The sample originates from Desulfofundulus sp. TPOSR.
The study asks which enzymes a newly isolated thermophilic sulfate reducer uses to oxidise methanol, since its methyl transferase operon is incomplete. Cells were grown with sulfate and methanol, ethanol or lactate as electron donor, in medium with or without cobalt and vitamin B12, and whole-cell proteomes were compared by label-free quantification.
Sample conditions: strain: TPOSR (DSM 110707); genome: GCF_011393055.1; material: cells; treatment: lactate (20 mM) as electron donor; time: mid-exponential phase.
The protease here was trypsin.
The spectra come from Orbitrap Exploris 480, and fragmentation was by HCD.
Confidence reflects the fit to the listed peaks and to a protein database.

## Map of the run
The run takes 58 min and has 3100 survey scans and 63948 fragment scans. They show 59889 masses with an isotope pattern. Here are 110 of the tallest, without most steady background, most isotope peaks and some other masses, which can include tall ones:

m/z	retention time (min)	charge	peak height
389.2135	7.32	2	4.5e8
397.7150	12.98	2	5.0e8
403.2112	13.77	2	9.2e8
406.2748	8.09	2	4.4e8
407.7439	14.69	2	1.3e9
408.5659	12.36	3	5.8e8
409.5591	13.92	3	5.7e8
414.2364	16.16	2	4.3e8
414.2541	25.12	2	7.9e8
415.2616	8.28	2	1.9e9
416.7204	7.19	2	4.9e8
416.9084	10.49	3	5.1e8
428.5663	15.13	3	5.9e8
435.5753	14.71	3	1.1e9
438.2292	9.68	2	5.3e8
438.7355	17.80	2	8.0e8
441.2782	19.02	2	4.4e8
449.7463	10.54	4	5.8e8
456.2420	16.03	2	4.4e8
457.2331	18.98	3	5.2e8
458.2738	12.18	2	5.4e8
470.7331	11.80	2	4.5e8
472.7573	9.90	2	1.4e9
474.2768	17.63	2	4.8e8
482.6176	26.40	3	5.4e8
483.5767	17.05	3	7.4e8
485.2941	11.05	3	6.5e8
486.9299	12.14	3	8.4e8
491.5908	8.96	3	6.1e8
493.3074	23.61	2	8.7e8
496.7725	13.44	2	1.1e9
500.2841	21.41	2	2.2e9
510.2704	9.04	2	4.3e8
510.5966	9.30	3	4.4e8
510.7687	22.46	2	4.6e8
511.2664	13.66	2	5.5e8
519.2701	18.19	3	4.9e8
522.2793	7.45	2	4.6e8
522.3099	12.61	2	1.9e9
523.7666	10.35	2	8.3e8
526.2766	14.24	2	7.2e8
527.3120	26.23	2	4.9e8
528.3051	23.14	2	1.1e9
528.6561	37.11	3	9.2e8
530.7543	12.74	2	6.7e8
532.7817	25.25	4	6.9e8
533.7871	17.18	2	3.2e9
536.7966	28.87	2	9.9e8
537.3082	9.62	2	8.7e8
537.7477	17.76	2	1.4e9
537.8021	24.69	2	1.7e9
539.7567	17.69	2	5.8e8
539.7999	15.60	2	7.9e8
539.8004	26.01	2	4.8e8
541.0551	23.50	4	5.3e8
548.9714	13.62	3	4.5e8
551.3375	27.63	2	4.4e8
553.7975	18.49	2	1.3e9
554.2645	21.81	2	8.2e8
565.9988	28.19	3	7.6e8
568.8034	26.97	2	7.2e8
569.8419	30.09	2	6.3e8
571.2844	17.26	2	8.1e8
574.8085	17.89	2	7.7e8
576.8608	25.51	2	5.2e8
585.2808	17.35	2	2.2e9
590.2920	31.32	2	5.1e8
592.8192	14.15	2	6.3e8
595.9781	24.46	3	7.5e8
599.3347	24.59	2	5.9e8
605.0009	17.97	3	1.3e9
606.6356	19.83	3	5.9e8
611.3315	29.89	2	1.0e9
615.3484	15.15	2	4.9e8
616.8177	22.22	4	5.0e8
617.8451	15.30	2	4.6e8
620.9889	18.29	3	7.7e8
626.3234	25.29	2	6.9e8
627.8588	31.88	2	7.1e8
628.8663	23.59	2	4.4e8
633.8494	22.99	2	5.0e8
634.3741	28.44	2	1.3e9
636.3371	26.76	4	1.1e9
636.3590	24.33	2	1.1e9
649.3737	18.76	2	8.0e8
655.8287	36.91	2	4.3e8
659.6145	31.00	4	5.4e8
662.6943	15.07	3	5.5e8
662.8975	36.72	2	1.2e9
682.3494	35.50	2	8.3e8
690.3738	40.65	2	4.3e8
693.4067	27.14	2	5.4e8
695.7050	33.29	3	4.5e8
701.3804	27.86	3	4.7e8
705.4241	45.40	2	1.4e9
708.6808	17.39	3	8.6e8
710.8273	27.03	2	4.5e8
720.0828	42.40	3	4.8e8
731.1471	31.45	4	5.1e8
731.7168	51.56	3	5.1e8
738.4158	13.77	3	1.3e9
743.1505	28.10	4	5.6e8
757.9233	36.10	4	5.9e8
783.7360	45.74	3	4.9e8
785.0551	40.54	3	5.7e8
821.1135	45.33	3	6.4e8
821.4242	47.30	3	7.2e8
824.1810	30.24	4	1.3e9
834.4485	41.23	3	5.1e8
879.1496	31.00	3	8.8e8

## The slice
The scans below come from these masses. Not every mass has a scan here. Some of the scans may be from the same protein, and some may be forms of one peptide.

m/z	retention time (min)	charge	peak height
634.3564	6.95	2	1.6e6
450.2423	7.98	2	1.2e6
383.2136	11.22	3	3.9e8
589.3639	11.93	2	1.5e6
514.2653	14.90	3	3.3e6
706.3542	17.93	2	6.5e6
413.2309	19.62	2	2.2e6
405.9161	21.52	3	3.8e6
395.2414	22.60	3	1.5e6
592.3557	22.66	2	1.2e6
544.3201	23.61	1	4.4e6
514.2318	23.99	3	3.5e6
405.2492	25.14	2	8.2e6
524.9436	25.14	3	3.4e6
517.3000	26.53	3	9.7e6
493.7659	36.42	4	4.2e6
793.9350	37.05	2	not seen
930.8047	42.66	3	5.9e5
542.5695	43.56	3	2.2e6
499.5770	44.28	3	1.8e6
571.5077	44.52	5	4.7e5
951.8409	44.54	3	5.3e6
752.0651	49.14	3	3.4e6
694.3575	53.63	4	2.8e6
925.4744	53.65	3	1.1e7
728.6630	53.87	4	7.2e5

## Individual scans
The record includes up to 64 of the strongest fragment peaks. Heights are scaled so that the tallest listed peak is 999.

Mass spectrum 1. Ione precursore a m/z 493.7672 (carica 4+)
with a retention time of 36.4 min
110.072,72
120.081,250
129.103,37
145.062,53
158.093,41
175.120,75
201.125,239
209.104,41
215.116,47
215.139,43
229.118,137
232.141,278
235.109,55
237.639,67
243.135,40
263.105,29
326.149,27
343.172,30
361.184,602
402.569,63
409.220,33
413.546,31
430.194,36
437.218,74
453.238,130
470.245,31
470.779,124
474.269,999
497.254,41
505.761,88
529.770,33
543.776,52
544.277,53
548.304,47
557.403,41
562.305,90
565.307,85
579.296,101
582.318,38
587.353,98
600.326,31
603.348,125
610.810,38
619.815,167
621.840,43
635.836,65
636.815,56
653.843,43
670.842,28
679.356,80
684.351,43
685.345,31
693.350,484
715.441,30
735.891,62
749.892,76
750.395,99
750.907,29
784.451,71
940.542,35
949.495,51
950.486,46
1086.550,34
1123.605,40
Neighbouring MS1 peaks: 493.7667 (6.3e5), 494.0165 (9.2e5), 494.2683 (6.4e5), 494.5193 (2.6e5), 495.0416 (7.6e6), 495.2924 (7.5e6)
Candidate sequences:
- DLAHKMGKEIDFIIEGR | confident, 99%
Peak annotations:
175.120: y(1)
232.141: y(2)
361.184: y(3)
474.269: y(4)
237.639: y(4)++
587.353: y(5)
229.118: b(2)
437.218: b(4)
565.307: b(5)
505.761: b(9)++
1123.605: b(10)
562.305: b(10)++
619.815: b(11)++
413.546: b(11)+++
693.350: b(12)++
749.892: b(13)++
158.093: y(1)-NH3
215.116: y(2)-NH3
343.172: y(3)-H2O
610.810: b(11)-H2O++
684.351: b(12)-H2O++
201.125: a(2)
409.220: a(4)
209.104: int. AH
215.139: int. EI-CO
235.109: int. DF-CO
243.135: int. EI
263.105: int. DF
110.072: imm(H)
120.081: imm(F)
750.395: b(13)++ isotope

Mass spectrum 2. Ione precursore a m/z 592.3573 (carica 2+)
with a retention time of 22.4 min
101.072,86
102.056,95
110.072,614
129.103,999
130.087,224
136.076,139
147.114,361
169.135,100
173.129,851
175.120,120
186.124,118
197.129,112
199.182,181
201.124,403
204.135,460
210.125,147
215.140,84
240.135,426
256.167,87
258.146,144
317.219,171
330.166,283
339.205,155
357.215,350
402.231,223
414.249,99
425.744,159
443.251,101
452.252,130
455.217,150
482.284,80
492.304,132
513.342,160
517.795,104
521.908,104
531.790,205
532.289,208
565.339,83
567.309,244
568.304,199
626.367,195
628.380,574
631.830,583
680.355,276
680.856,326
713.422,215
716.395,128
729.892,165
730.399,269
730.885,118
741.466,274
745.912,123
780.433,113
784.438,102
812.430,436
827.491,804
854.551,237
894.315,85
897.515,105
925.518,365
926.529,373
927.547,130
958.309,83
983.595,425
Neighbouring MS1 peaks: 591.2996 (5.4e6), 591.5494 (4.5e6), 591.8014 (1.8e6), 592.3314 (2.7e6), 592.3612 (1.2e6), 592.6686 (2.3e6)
Candidate sequences:
- SIELLPREVK | confident, 98%
Peak annotations:
147.114: y(1)
628.380: y(5)
741.466: y(6)
854.551: y(7)
983.595: y(8)
492.304: y(8)++
201.124: b(2)
330.166: b(3)
443.251: b(4)
129.103: y(1)-H2O
130.087: y(1)-NH3
357.215: y(3)-H2O
173.129: a(2)
102.056: imm(E)
Probably co-isolated: LRLQDGELHAEPVLGK/3 at m/z 592.33, with y(2) 204.135, y(3) 317.219, y(5) 513.342, b(5) 626.367, y(7) 713.422, b(7) 812.430, b(8) 925.518

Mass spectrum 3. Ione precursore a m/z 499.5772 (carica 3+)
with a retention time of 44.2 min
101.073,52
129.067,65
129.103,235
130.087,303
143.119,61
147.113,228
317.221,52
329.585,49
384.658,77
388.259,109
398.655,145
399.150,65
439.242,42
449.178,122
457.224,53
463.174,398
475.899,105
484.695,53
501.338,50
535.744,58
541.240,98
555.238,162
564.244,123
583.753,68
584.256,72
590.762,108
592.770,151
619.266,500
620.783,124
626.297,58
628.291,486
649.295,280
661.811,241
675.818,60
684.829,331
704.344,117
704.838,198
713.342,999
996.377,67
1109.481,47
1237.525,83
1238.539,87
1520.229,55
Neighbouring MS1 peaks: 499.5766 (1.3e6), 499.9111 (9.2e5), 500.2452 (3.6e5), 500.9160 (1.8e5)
Candidate sequences:
- AGLANMAEEALAGLK with a calcium ion in place of two protons (+37.947 Da) (unlocalised) | probable, 90%
Peak annotations:
147.113: y(1)
317.221: y(3)
388.259: y(4)
501.338: y(5)
535.744: y(10)++
592.770: y(11)++
628.291: y(12)++
684.829: y(13)++
713.342: y(14)++
475.899: y(14)+++
129.067: b(2)
996.377: b(10)
1109.481: b(11)
1237.525: b(13)
129.103: y(1)-H2O
130.087: y(1)-NH3
583.753: y(11)-H2O++
584.256: y(11)-NH3++
1238.539: y(12)-NH3
675.818: y(13)-H2O++
704.344: y(14)-H2O++
704.838: y(14)-NH3++
541.240: b(6)-NH3
101.073: a(2)

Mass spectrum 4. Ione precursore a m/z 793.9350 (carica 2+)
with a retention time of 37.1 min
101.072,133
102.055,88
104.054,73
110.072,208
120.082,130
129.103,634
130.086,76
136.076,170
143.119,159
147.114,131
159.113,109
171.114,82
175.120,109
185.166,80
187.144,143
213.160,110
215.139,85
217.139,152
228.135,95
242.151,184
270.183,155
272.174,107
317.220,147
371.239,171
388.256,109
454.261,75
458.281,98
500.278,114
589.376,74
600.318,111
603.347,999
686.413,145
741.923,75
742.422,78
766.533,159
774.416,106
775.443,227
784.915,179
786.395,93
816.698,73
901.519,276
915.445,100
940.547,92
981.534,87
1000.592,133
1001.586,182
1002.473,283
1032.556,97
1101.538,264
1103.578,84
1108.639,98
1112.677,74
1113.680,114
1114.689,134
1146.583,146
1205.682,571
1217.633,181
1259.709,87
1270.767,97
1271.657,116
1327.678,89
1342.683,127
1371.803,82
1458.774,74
Compared with scan 3, this peptide measures about 90.15 Da heavier. Recurring here: that scan's y(1), y(3) and y(4). Moved by the same mass: that scan's b(13) to 1327.678 (b(14) here).
Candidate sequences:
- KAGLANMAEEALAGLK | probable, 90%
Peak annotations:
147.114: y(1)
317.220: y(3)
388.256: y(4)
901.519: y(9)
1032.556: y(10)
1146.583: y(11)
1217.633: y(12)
1458.774: y(15)
600.318: b(12)++
1327.678: b(14)
129.103: y(1)-H2O
130.086: y(1)-NH3
102.055: imm(E)
104.054: imm(M)

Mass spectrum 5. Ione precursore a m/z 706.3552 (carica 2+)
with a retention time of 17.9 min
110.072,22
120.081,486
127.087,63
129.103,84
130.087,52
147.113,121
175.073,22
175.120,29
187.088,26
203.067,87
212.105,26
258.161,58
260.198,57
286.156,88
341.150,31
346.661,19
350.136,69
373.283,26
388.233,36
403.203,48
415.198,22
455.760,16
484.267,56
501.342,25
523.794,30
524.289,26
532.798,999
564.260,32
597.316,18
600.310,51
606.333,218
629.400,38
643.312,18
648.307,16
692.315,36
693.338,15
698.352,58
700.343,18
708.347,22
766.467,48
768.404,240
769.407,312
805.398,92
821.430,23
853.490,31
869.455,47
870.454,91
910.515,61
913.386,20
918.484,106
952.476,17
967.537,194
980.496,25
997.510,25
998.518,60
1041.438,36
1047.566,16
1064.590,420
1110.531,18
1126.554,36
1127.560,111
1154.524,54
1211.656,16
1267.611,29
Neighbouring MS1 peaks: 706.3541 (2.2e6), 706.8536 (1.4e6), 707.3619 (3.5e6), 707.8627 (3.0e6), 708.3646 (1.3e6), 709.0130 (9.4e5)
Candidate sequences:
- VWEQTPAPDAAAR | probable, 90%
Peak annotations:
175.120: y(1)
388.233: y(4)
600.310: y(6)
768.404: y(8)
869.455: y(9)
997.510: y(10)
1126.554: y(11)
286.156: b(2)
415.198: b(3)
648.307: y(12)-NH3++
258.161: a(2)

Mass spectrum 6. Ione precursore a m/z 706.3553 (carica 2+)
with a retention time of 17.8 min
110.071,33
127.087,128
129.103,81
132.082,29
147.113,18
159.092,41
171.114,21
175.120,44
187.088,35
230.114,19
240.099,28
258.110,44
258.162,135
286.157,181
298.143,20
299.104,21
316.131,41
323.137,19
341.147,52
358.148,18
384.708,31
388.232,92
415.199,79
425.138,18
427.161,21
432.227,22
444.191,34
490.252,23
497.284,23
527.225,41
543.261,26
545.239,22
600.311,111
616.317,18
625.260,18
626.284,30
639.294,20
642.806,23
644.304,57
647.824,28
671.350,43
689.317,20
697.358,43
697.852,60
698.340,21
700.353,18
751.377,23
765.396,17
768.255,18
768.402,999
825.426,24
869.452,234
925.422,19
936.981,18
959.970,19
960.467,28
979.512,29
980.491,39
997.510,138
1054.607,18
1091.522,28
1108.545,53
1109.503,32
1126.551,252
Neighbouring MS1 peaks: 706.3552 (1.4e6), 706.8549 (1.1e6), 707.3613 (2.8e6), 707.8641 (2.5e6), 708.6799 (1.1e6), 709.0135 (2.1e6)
The same precursor as scan 5 and at about the same time. Recurring here: scan 5's b(3), y(1), y(4), y(6), y(8), y(9), y(10) and y(11).
Candidate sequences:
- VWEQTPAPDAAAR | confident, 99%
Peak annotations:
175.120: y(1)
388.232: y(4)
600.311: y(6)
671.350: y(7)
768.402: y(8)
384.708: y(8)++
869.452: y(9)
997.510: y(10)
1126.551: y(11)
286.157: b(2)
415.199: b(3)
543.261: b(4)
644.304: b(5)
751.377: y(8)-NH3
980.491: y(10)-NH3
490.252: y(10)-H2O++
1108.545: y(11)-H2O
258.162: a(2)
697.358: prec-H2O++
230.114: int. QT
240.099: int. EQ-H2O
258.110: int. EQ
316.131: int. WE
444.191: int. WEQ
545.239: int. WEQT
159.092: imm(W)

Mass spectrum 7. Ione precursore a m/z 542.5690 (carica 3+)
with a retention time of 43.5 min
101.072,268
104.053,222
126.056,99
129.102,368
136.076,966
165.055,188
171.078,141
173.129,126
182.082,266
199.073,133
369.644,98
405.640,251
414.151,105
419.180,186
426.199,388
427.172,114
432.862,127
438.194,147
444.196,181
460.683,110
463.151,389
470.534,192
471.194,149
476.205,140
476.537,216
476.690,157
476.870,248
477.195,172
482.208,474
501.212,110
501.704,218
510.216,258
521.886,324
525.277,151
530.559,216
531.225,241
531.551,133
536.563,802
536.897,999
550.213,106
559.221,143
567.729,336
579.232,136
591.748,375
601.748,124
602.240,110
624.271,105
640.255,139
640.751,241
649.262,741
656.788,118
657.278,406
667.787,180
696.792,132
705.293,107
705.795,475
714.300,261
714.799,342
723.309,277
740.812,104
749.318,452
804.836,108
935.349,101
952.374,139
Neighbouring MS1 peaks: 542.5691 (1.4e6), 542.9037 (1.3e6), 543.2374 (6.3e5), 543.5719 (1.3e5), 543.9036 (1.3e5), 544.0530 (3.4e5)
Candidate sequences:
- QSIDVMDDFLKNY, carrying a calcium ion in place of two protons (+37.947 Da) at an undetermined site | probable, 90%
Peak annotations:
182.082: y(1)
419.180: y(6)++
952.374: y(7)
476.690: y(7)++
591.748: y(9)++
649.262: y(10)++
705.795: y(11)++
749.318: y(12)++
935.349: y(7)-NH3
640.255: y(10)-H2O++
640.751: y(10)-NH3++
696.792: y(11)-H2O++
740.812: y(12)-NH3++
199.073: b(2)-NH3
426.199: b(4)-H2O
525.277: b(5)-H2O
656.788: b(11)-H2O++
714.300: b(12)-NH3++
101.072: a(1)
536.563: prec-H2O+++
536.897: prec-NH3+++
104.053: imm(M)
136.076: imm(Y)
477.195: y(7)++ isotope
714.799: b(12)-NH3++ isotope

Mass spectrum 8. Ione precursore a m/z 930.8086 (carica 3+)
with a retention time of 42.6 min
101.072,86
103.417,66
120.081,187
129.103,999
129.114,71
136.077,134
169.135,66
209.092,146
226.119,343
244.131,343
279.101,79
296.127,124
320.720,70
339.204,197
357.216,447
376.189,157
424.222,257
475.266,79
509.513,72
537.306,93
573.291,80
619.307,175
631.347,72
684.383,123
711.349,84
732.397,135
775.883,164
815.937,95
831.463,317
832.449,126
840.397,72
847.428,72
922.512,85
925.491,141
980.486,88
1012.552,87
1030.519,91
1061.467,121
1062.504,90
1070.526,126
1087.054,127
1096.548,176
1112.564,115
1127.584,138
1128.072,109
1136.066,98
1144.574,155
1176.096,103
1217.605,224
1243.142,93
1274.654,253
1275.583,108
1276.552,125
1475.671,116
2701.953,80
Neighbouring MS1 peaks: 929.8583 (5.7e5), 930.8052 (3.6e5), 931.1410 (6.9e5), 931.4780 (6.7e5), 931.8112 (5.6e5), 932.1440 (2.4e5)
Candidate sequences:
- DKIFDLVVEKQSIDVM(+15.99)DDFLKNY | confident, 99%
Peak annotations:
296.127: y(2)
424.222: y(3)
537.306: y(4)
684.383: y(5)
1061.467: y(8)
1275.583: y(10)
1475.671: y(12)
980.486: y(16)++
1217.605: y(20)++
244.131: b(2)
357.216: b(3)
619.307: b(5)
732.397: b(6)
831.463: b(7)
815.937: b(14)++
279.101: y(2)-NH3
226.119: b(2)-H2O
339.204: b(3)-H2O
376.189: int. IFD
101.072: imm(Q)
120.081: imm(F)
136.077: imm(Y)

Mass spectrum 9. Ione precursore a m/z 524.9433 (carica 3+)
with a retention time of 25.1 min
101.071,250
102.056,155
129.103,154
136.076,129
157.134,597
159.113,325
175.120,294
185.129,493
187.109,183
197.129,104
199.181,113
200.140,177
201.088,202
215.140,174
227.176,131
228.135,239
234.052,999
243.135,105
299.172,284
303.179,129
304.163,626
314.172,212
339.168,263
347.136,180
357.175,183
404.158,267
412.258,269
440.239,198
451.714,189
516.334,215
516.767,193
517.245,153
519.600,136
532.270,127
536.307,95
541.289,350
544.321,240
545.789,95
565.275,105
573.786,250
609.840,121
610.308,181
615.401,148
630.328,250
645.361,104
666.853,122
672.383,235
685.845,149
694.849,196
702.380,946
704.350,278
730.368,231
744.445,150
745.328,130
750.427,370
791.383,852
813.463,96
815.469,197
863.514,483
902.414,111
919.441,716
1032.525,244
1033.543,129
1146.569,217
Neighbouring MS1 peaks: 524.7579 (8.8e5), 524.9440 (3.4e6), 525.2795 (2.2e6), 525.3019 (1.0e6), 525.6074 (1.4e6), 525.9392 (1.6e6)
Candidate sequences: not identified

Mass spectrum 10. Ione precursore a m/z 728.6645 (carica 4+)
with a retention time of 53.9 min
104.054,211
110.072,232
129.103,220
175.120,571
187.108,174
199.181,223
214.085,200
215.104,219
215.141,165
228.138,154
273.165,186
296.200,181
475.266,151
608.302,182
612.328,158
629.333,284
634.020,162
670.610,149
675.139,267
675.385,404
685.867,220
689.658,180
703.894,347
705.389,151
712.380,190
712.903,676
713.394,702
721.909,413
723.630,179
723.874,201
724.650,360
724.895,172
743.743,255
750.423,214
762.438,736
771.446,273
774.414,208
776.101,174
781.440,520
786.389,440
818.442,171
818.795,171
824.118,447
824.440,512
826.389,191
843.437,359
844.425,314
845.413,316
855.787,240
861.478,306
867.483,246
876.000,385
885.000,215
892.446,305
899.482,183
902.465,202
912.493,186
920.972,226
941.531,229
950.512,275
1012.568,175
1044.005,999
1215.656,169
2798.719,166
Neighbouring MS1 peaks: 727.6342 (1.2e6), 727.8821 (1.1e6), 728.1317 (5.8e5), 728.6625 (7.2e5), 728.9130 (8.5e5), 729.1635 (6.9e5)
Candidate sequences:
- VDVQKLDTLMNLVGELVIDRTRLDR | probable, 90%
Peak annotations:
175.120: y(1)
721.909: y(12)++
771.446: y(13)++
885.000: y(15)++
950.512: y(16)++
634.020: y(16)+++
705.389: y(18)+++
743.743: y(19)+++
781.440: y(20)+++
824.118: y(21)+++
703.894: y(24)++++
215.104: b(2)
899.482: b(8)
1012.568: b(9)
629.333: b(11)++
685.867: b(12)++
712.903: y(12)-H2O++
713.394: y(12)-NH3++
762.438: y(13)-H2O++
876.000: y(15)-H2O++
941.531: y(16)-H2O++
187.108: a(2)
215.141: int. TL
104.054: imm(M)

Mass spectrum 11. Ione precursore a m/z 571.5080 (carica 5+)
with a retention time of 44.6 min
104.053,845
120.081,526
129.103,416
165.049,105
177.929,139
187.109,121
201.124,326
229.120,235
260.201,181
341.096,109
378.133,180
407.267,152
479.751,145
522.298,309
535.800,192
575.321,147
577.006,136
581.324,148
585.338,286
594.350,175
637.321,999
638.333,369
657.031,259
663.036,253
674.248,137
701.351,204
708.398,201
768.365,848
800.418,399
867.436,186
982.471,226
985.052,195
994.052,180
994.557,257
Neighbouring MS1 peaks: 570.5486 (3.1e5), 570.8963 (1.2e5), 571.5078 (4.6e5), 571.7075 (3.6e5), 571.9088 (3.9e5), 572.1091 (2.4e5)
Candidate sequences:
- EVKDKIFDLVVEKQSIDVMDDFLK | probable, 90%
Peak annotations:
260.201: y(2)
407.267: y(3)
522.298: y(4)
637.321: y(5)
768.365: y(6)
867.436: y(7)
982.471: y(8)
229.120: b(2)
594.350: b(10)++
708.398: b(12)++
994.052: b(17)++
663.036: b(17)+++
129.103: y(1)-H2O
479.751: b(8)-NH3++
535.800: b(9)-H2O++
585.338: b(10)-H2O++
985.052: b(17)-H2O++
201.124: a(2)
378.133: int. DDF
104.053: imm(M)
120.081: imm(F)
994.557: b(17)++ isotope

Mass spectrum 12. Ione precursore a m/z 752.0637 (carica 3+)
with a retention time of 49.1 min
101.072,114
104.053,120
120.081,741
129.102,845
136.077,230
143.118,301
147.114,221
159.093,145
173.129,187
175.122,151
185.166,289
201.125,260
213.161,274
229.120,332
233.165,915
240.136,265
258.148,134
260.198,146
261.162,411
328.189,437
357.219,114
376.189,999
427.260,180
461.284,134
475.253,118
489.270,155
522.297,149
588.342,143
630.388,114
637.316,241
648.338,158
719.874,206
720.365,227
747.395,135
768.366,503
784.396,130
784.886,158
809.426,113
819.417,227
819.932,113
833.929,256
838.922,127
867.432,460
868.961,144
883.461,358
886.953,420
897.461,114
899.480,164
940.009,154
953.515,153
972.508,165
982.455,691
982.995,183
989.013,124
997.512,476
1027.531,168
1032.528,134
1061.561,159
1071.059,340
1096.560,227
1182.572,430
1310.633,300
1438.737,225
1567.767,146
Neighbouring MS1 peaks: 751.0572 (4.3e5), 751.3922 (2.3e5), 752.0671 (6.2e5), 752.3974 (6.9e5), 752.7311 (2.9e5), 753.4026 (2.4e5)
Against scan 11, the neutral mass is about 599.33 Da lighter. Shared peaks include scan 11's y(2), y(4), y(5), y(6), y(7) and y(8).
Candidate sequences:
- IFDLVVEKQSIDVMDDFLK | confident, 99%
Peak annotations:
147.114: y(1)
260.198: y(2)
522.297: y(4)
637.316: y(5)
768.366: y(6)
867.432: y(7)
982.455: y(8)
1182.572: y(10)
1310.633: y(11)
1438.737: y(12)
719.874: y(12)++
1567.767: y(13)
784.396: y(13)++
833.929: y(14)++
883.461: y(15)++
940.009: y(16)++
997.512: y(17)++
1071.059: y(18)++
261.162: b(2)
376.189: b(3)
489.270: b(4)
588.342: b(5)
809.426: b(14)++
129.102: y(1)-H2O
989.013: y(17)-NH3++
233.165: a(2)
173.129: int. SI-CO
185.166: int. LV-CO
201.125: int. SI
213.161: int. LV
229.120: int. DL
240.136: int. EK-H2O
258.148: int. EK
328.189: int. DLV
427.260: int. DLVV
101.072: imm(Q)
104.053: imm(M)
120.081: imm(F)

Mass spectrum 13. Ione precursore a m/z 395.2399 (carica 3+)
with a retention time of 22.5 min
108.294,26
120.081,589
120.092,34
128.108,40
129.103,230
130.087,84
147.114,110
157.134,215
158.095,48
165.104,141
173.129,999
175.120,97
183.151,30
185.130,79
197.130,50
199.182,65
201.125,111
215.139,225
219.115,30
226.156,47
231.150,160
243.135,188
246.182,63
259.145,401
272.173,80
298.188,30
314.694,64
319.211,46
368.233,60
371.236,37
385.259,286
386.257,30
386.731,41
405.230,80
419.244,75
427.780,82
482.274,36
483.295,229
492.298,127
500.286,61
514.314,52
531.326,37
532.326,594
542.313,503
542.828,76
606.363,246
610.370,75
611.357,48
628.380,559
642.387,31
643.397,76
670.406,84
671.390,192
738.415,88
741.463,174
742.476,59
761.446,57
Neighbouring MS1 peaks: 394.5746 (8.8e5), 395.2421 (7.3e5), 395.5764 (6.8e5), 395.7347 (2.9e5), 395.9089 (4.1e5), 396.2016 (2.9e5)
Same neutral mass as scan 2, in a different charge state and at about the same time. Recurring here: that scan's b(2), y(1), y(5), y(6) and y(8)++.
Candidate sequences:
- SIELLPREVK | confident, 99%
Peak annotations:
147.114: y(1)
246.182: y(2)
531.326: y(4)
628.380: y(5)
314.694: y(5)++
741.463: y(6)
371.236: y(6)++
427.780: y(7)++
492.298: y(8)++
201.125: b(2)
129.103: y(1)-H2O
130.087: y(1)-NH3
610.370: y(5)-H2O
611.357: y(5)-NH3
483.295: y(8)-H2O++
173.129: a(2)
482.274: int. PREV

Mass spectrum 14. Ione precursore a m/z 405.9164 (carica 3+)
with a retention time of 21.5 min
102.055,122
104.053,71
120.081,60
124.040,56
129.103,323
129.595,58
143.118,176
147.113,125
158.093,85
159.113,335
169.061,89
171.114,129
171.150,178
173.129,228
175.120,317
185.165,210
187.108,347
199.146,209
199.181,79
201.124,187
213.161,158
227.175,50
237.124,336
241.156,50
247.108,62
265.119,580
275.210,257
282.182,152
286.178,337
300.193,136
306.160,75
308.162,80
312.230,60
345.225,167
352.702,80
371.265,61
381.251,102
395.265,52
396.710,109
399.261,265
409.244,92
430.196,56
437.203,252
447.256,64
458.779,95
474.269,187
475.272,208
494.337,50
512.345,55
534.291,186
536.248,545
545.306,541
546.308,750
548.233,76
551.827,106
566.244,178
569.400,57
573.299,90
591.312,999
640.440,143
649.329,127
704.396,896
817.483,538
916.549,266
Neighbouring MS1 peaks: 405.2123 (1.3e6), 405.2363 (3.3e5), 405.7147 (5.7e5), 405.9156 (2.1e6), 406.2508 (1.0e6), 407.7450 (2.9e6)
Candidate sequences:
- LSVVILGSGDKK | confident, 99%
Peak annotations:
147.113: y(1)
275.210: y(2)
447.256: y(4)
534.291: y(5)
591.312: y(6)
704.396: y(7)
352.702: y(7)++
817.483: y(8)
409.244: y(8)++
916.549: y(9)
458.779: y(9)++
551.827: y(11)++
201.124: b(2)
300.193: b(3)
399.261: b(4)
512.345: b(5)
129.103: y(1)-H2O
129.595: y(2)-NH3++
187.108: y(3)-NH3++
573.299: y(6)-H2O
282.182: b(3)-H2O
381.251: b(4)-H2O
494.337: b(5)-H2O
173.129: a(2)
371.265: a(4)
143.118: int. LG-CO
171.114: int. LG
171.150: int. VV-CO
185.165: int. VI-CO
199.146: int. VV
199.181: int. IL-CO
213.161: int. VI
227.175: int. IL
286.178: int. SVV
312.230: int. VVI

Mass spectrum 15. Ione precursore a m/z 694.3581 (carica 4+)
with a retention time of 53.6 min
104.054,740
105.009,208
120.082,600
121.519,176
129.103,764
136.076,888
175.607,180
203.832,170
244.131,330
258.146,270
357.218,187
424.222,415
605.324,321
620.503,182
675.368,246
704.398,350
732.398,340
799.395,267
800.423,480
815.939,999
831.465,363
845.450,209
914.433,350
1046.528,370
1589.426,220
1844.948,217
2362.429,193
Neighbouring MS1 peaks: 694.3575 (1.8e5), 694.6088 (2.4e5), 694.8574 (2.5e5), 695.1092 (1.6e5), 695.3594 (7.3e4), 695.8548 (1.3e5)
Against scan 8, this peptide measures about 16.00 Da lighter. The peaks in common include scan 8's b(2), b(3), b(6), b(7), b(14)++ and y(3).
Candidate sequences:
- DKIFDLVVEKQSIDVMDDFLKNY | probable, 90%
Peak annotations:
424.222: y(3)
799.395: y(6)
914.433: y(7)
244.131: b(2)
357.218: b(3)
732.398: b(6)
831.465: b(7)
815.939: b(14)++
704.398: a(6)
258.146: int. EK
104.054: imm(M)
120.082: imm(F)
136.076: imm(Y)

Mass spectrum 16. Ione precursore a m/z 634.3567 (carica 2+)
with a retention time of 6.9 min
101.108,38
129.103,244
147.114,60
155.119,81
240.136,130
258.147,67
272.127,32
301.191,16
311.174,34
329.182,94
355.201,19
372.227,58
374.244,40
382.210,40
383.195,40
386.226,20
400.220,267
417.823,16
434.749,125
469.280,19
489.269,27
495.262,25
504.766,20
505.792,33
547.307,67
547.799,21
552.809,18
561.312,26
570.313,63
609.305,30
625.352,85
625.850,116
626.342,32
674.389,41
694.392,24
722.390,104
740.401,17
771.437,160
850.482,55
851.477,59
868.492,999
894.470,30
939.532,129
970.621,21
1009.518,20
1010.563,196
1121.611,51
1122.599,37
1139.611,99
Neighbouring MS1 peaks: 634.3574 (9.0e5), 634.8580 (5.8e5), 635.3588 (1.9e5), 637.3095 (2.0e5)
Candidate sequences:
- KEAAPPGKDNIK | confident, 99%
Peak annotations:
147.114: y(1)
374.244: y(3)
489.269: y(4)
674.389: y(6)
771.437: y(7)
386.226: y(7)++
868.492: y(8)
434.749: y(8)++
939.532: y(9)
1010.563: y(10)
505.792: y(10)++
1139.611: y(11)
570.313: y(11)++
258.147: b(2)
329.182: b(3)
400.220: b(4)
894.470: b(9)
504.766: b(10)++
1121.611: b(11)
561.312: b(11)++
129.103: y(1)-H2O
850.482: y(8)-H2O
851.477: y(8)-NH3
1122.599: y(11)-NH3
240.136: b(2)-H2O
311.174: b(3)-H2O
382.210: b(4)-H2O
383.195: b(4)-NH3
101.108: a(1)
301.191: a(3)
372.227: a(4)
625.352: prec-H2O++
625.850: prec-NH3++
272.127: int. EAA
495.262: int. PPGKD
609.305: int. PPGKDN

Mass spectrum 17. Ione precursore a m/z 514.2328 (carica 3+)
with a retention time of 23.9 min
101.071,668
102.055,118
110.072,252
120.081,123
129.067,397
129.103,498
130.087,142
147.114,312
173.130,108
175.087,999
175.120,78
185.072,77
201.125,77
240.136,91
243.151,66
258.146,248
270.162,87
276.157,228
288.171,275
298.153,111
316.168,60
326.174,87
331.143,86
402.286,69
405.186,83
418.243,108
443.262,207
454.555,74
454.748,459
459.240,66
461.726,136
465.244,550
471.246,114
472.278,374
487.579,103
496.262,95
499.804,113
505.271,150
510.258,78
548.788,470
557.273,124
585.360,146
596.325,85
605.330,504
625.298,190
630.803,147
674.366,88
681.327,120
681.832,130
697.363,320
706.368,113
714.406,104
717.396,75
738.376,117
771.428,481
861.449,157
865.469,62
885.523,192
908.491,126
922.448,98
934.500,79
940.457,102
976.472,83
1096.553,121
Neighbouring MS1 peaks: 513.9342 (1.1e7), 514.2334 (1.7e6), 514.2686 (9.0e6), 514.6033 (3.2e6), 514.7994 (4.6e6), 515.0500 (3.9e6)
Candidate sequences: none found

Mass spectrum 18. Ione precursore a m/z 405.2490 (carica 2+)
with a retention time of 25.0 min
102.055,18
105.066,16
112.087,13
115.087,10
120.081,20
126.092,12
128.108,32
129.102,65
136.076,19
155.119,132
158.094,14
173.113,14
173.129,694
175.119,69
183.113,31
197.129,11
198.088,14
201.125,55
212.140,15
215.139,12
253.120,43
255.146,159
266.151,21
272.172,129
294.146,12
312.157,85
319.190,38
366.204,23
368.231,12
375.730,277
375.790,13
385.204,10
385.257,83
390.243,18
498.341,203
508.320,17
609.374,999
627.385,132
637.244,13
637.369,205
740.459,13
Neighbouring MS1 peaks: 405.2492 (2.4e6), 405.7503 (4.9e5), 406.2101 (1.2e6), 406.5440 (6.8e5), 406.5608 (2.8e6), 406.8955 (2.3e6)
Candidate sequences:
- SIE(-18.01)LLPR | likely, 75%
- S(-18.01)IELLPR | unlikely, 15%
Peak annotations for the first candidate:
175.119: y(1)
272.172: y(2)
385.257: y(3)
498.341: y(4)
609.374: y(5)
201.125: b(2)
312.157: b(3)
158.094: y(1)-NH3
255.146: y(2)-NH3
368.231: y(3)-NH3
183.113: b(2)-H2O
294.146: b(3)-H2O
173.129: a(2)
112.087: imm(R-NH3)

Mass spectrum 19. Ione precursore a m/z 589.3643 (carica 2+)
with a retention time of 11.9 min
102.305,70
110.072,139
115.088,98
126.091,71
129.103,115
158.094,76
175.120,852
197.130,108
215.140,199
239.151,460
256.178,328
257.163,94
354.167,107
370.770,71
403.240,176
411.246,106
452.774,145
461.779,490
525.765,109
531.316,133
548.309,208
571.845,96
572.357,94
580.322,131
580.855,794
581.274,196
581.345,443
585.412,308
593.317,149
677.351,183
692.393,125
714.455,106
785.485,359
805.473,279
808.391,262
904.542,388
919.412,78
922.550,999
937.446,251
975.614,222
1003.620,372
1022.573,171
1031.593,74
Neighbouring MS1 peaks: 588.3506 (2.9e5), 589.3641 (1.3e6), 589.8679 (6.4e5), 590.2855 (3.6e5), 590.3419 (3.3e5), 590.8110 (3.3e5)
Candidate sequences:
- VRHAEVIVVR | confident, 99%
Peak annotations:
175.120: y(1)
585.412: y(5)
714.455: y(6)
785.485: y(7)
922.550: y(8)
461.779: y(8)++
256.178: b(2)
593.317: b(5)
692.393: b(6)
805.473: b(7)
403.240: b(7)++
904.542: b(8)
452.774: b(8)++
1003.620: b(9)
158.094: y(1)-NH3
257.163: y(2)-NH3
531.316: y(9)-NH3++
239.151: b(2)-NH3
975.614: a(9)
580.855: prec-NH3++
110.072: imm(H)

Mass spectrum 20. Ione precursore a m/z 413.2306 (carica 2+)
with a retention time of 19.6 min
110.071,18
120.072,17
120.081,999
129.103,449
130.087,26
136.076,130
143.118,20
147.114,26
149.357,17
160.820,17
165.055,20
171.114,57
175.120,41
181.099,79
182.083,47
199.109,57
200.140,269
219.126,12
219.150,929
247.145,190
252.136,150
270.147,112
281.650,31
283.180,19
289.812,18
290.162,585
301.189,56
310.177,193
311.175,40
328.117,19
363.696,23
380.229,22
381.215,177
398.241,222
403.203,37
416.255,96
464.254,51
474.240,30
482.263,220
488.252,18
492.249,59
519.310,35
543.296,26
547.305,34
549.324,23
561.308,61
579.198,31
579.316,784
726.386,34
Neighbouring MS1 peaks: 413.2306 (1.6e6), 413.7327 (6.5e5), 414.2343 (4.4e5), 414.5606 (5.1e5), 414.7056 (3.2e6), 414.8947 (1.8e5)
Candidate sequences:
- VFPTAKY | confident, 99%
Peak annotations:
182.083: y(1)
310.177: y(2)
381.215: y(3)
482.263: y(4)
579.316: y(5)
290.162: y(5)++
726.386: y(6)
363.696: y(6)++
247.145: b(2)
464.254: y(4)-H2O
561.308: y(5)-H2O
281.650: y(5)-NH3++
219.150: a(2)
171.114: int. PT-CO
181.099: int. PT-H2O
199.109: int. PT
200.140: int. AK
252.136: int. PTA-H2O
270.147: int. PTA
283.180: int. TAK-H2O
301.189: int. TAK
398.241: int. PTAK
120.081: imm(F)
136.076: imm(Y)

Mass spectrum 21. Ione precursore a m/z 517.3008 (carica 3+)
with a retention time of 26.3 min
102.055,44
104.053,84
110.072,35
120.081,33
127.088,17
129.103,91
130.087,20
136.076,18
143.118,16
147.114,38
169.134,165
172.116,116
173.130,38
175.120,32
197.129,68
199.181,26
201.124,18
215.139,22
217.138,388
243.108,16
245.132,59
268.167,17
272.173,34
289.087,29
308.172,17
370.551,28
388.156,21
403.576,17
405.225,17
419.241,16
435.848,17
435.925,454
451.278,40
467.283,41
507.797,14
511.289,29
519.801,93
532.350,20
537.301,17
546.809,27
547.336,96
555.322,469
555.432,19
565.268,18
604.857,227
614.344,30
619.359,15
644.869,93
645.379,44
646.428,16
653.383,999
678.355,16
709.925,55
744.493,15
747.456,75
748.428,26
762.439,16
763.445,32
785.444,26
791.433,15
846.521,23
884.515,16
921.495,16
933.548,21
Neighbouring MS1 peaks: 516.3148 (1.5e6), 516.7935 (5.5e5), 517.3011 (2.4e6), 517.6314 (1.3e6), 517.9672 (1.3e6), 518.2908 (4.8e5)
Candidate sequences:
- MLPVAHVFNRLPR | confident, 99%
Peak annotations:
175.120: y(1)
272.173: y(2)
451.278: y(7)++
519.801: y(8)++
555.322: y(9)++
604.857: y(10)++
403.576: y(10)+++
653.383: y(11)++
435.925: y(11)+++
709.925: y(12)++
245.132: b(2)
785.444: y(6)-NH3
884.515: y(7)-NH3
546.809: y(9)-NH3++
644.869: y(11)-NH3++
217.138: a(2)
169.134: int. PV-CO
197.129: int. PV
268.167: int. PVA
308.172: int. VAH
405.225: int. PVAH
104.053: imm(M)
110.072: imm(H)
120.081: imm(F)

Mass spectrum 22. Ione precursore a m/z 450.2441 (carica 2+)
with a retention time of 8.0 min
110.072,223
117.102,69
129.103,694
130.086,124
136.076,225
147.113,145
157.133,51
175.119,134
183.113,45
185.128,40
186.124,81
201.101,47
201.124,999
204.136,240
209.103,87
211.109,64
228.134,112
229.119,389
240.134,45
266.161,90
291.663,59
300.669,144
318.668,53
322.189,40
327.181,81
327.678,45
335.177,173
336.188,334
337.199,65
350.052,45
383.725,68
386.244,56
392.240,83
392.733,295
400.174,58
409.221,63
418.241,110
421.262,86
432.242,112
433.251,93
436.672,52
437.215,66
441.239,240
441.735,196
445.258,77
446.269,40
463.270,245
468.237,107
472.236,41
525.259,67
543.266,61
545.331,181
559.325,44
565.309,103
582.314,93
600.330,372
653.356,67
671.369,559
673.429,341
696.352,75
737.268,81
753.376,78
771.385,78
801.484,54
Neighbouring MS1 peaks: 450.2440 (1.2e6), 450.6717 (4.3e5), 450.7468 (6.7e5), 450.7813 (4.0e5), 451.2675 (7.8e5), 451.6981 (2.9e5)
Against scan 1, the neutral mass is about 1072.57 Da lighter. Recurring here: scan 1's b(2), b(4) and b(5).
Candidate sequences:
- DLAHKMGK | confident, 99%
Peak annotations:
147.113: y(1)
204.136: y(2)
335.177: y(3)
463.270: y(4)
600.330: y(5)
300.669: y(5)++
671.369: y(6)
336.188: y(6)++
392.733: y(7)++
229.119: b(2)
437.215: b(4)
565.309: b(5)
696.352: b(6)
753.376: b(7)
129.103: y(1)-H2O
130.086: y(1)-NH3
186.124: y(2)-H2O
445.258: y(4)-H2O
327.678: y(6)-NH3++
211.109: b(2)-H2O
201.124: a(2)
409.221: a(4)
441.239: prec-H2O++
441.735: prec-NH3++
157.133: int. LA-CO
185.128: int. LA
209.103: int. AH
266.161: int. HK
322.189: int. LAH
337.199: int. AHK
468.237: int. AHKM
110.072: imm(H)

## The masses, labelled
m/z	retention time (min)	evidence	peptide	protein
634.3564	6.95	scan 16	KEAAPPGKDNIK	Chemotaxis protein CheA (A0A1M6K131)
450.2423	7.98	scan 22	DLAHKMGK	Chemotaxis protein CheA (A0A1M6K131)
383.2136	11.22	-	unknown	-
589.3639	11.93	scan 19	VRHAEVIVVR	Chemotaxis protein CheA (A0A1M6K131)
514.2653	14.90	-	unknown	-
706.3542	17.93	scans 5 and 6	VWEQTPAPDAAAR	Chemotaxis protein CheA (A0A1M6K131)
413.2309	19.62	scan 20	VFPTAKY	Uncharacterized protein (A0A1M6L4V5)
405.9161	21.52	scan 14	LSVVILGSGDKK	Chemotaxis protein CheA (A0A1M6K131)
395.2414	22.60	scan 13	SIELLPREVK	Uncharacterized protein (A0A1M6L4V5)
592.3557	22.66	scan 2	SIELLPREVK	Uncharacterized protein (A0A1M6L4V5)
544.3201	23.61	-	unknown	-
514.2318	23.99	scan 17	unknown	-
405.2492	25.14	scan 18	SIE(-18.01)LLPR (site uncertain)	Uncharacterized protein (A0A1M6L4V5)
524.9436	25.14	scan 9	unknown	-
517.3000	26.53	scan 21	MLPVAHVFNRLPR	Chemotaxis protein CheA (A0A1M6K131)
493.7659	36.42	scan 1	DLAHKMGKEIDFIIEGR	Chemotaxis protein CheA (A0A1M6K131)
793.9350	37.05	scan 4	KAGLANMAEEALAGLK	Uncharacterized protein (A0A1M6L4V5)
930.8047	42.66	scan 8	DKIFDLVVEKQSIDVM(+15.99)DDFLKNY	Uncharacterized protein (A0A1M6L4V5)
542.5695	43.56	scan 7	QSIDVMDDFLKNY plus a calcium ion in place of two protons (+37.947 Da), site not determined	Uncharacterized protein (A0A1M6L4V5)
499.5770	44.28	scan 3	AGLANMAEEALAGLK with a calcium ion in place of two protons (+37.947 Da); the site is not settled	Uncharacterized protein (A0A1M6L4V5)
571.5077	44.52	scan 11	EVKDKIFDLVVEKQSIDVMDDFLK	Uncharacterized protein (A0A1M6L4V5)
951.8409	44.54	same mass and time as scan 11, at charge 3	EVKDKIFDLVVEKQSIDVMDDFLK	Uncharacterized protein (A0A1M6L4V5)
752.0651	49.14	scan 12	IFDLVVEKQSIDVMDDFLK	Uncharacterized protein (A0A1M6L4V5)
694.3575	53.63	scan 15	DKIFDLVVEKQSIDVMDDFLKNY	Uncharacterized protein (A0A1M6L4V5)
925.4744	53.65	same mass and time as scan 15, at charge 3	DKIFDLVVEKQSIDVMDDFLKNY	Uncharacterized protein (A0A1M6L4V5)
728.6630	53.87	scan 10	VDVQKLDTLMNLVGELVIDRTRLDR	Chemotaxis protein CheA (A0A1M6K131)

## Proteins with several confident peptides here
- Scans 1, 5, 6, 10, 14, 16, 19, 21 and 22: 8 peptides of Chemotaxis protein CheA (SAMN02745219_02756, A0A1M6K131, Desulfofundulus thermosubterraneus). These scans cover residues 298-310, 315-326, 330-354, 395-407, 411-427, 617-626 and 649-660 of its 726 residues.
- Scans 2, 3, 4, 7, 8, 11, 12, 13, 15, 18 and 20: 9 peptides of Uncharacterized protein (SAMN02745219_03056, A0A1M6L4V5, Desulfofundulus thermosubterraneus). These scans cover residues 19-34, 51-57 and 64-96 of its 96 residues.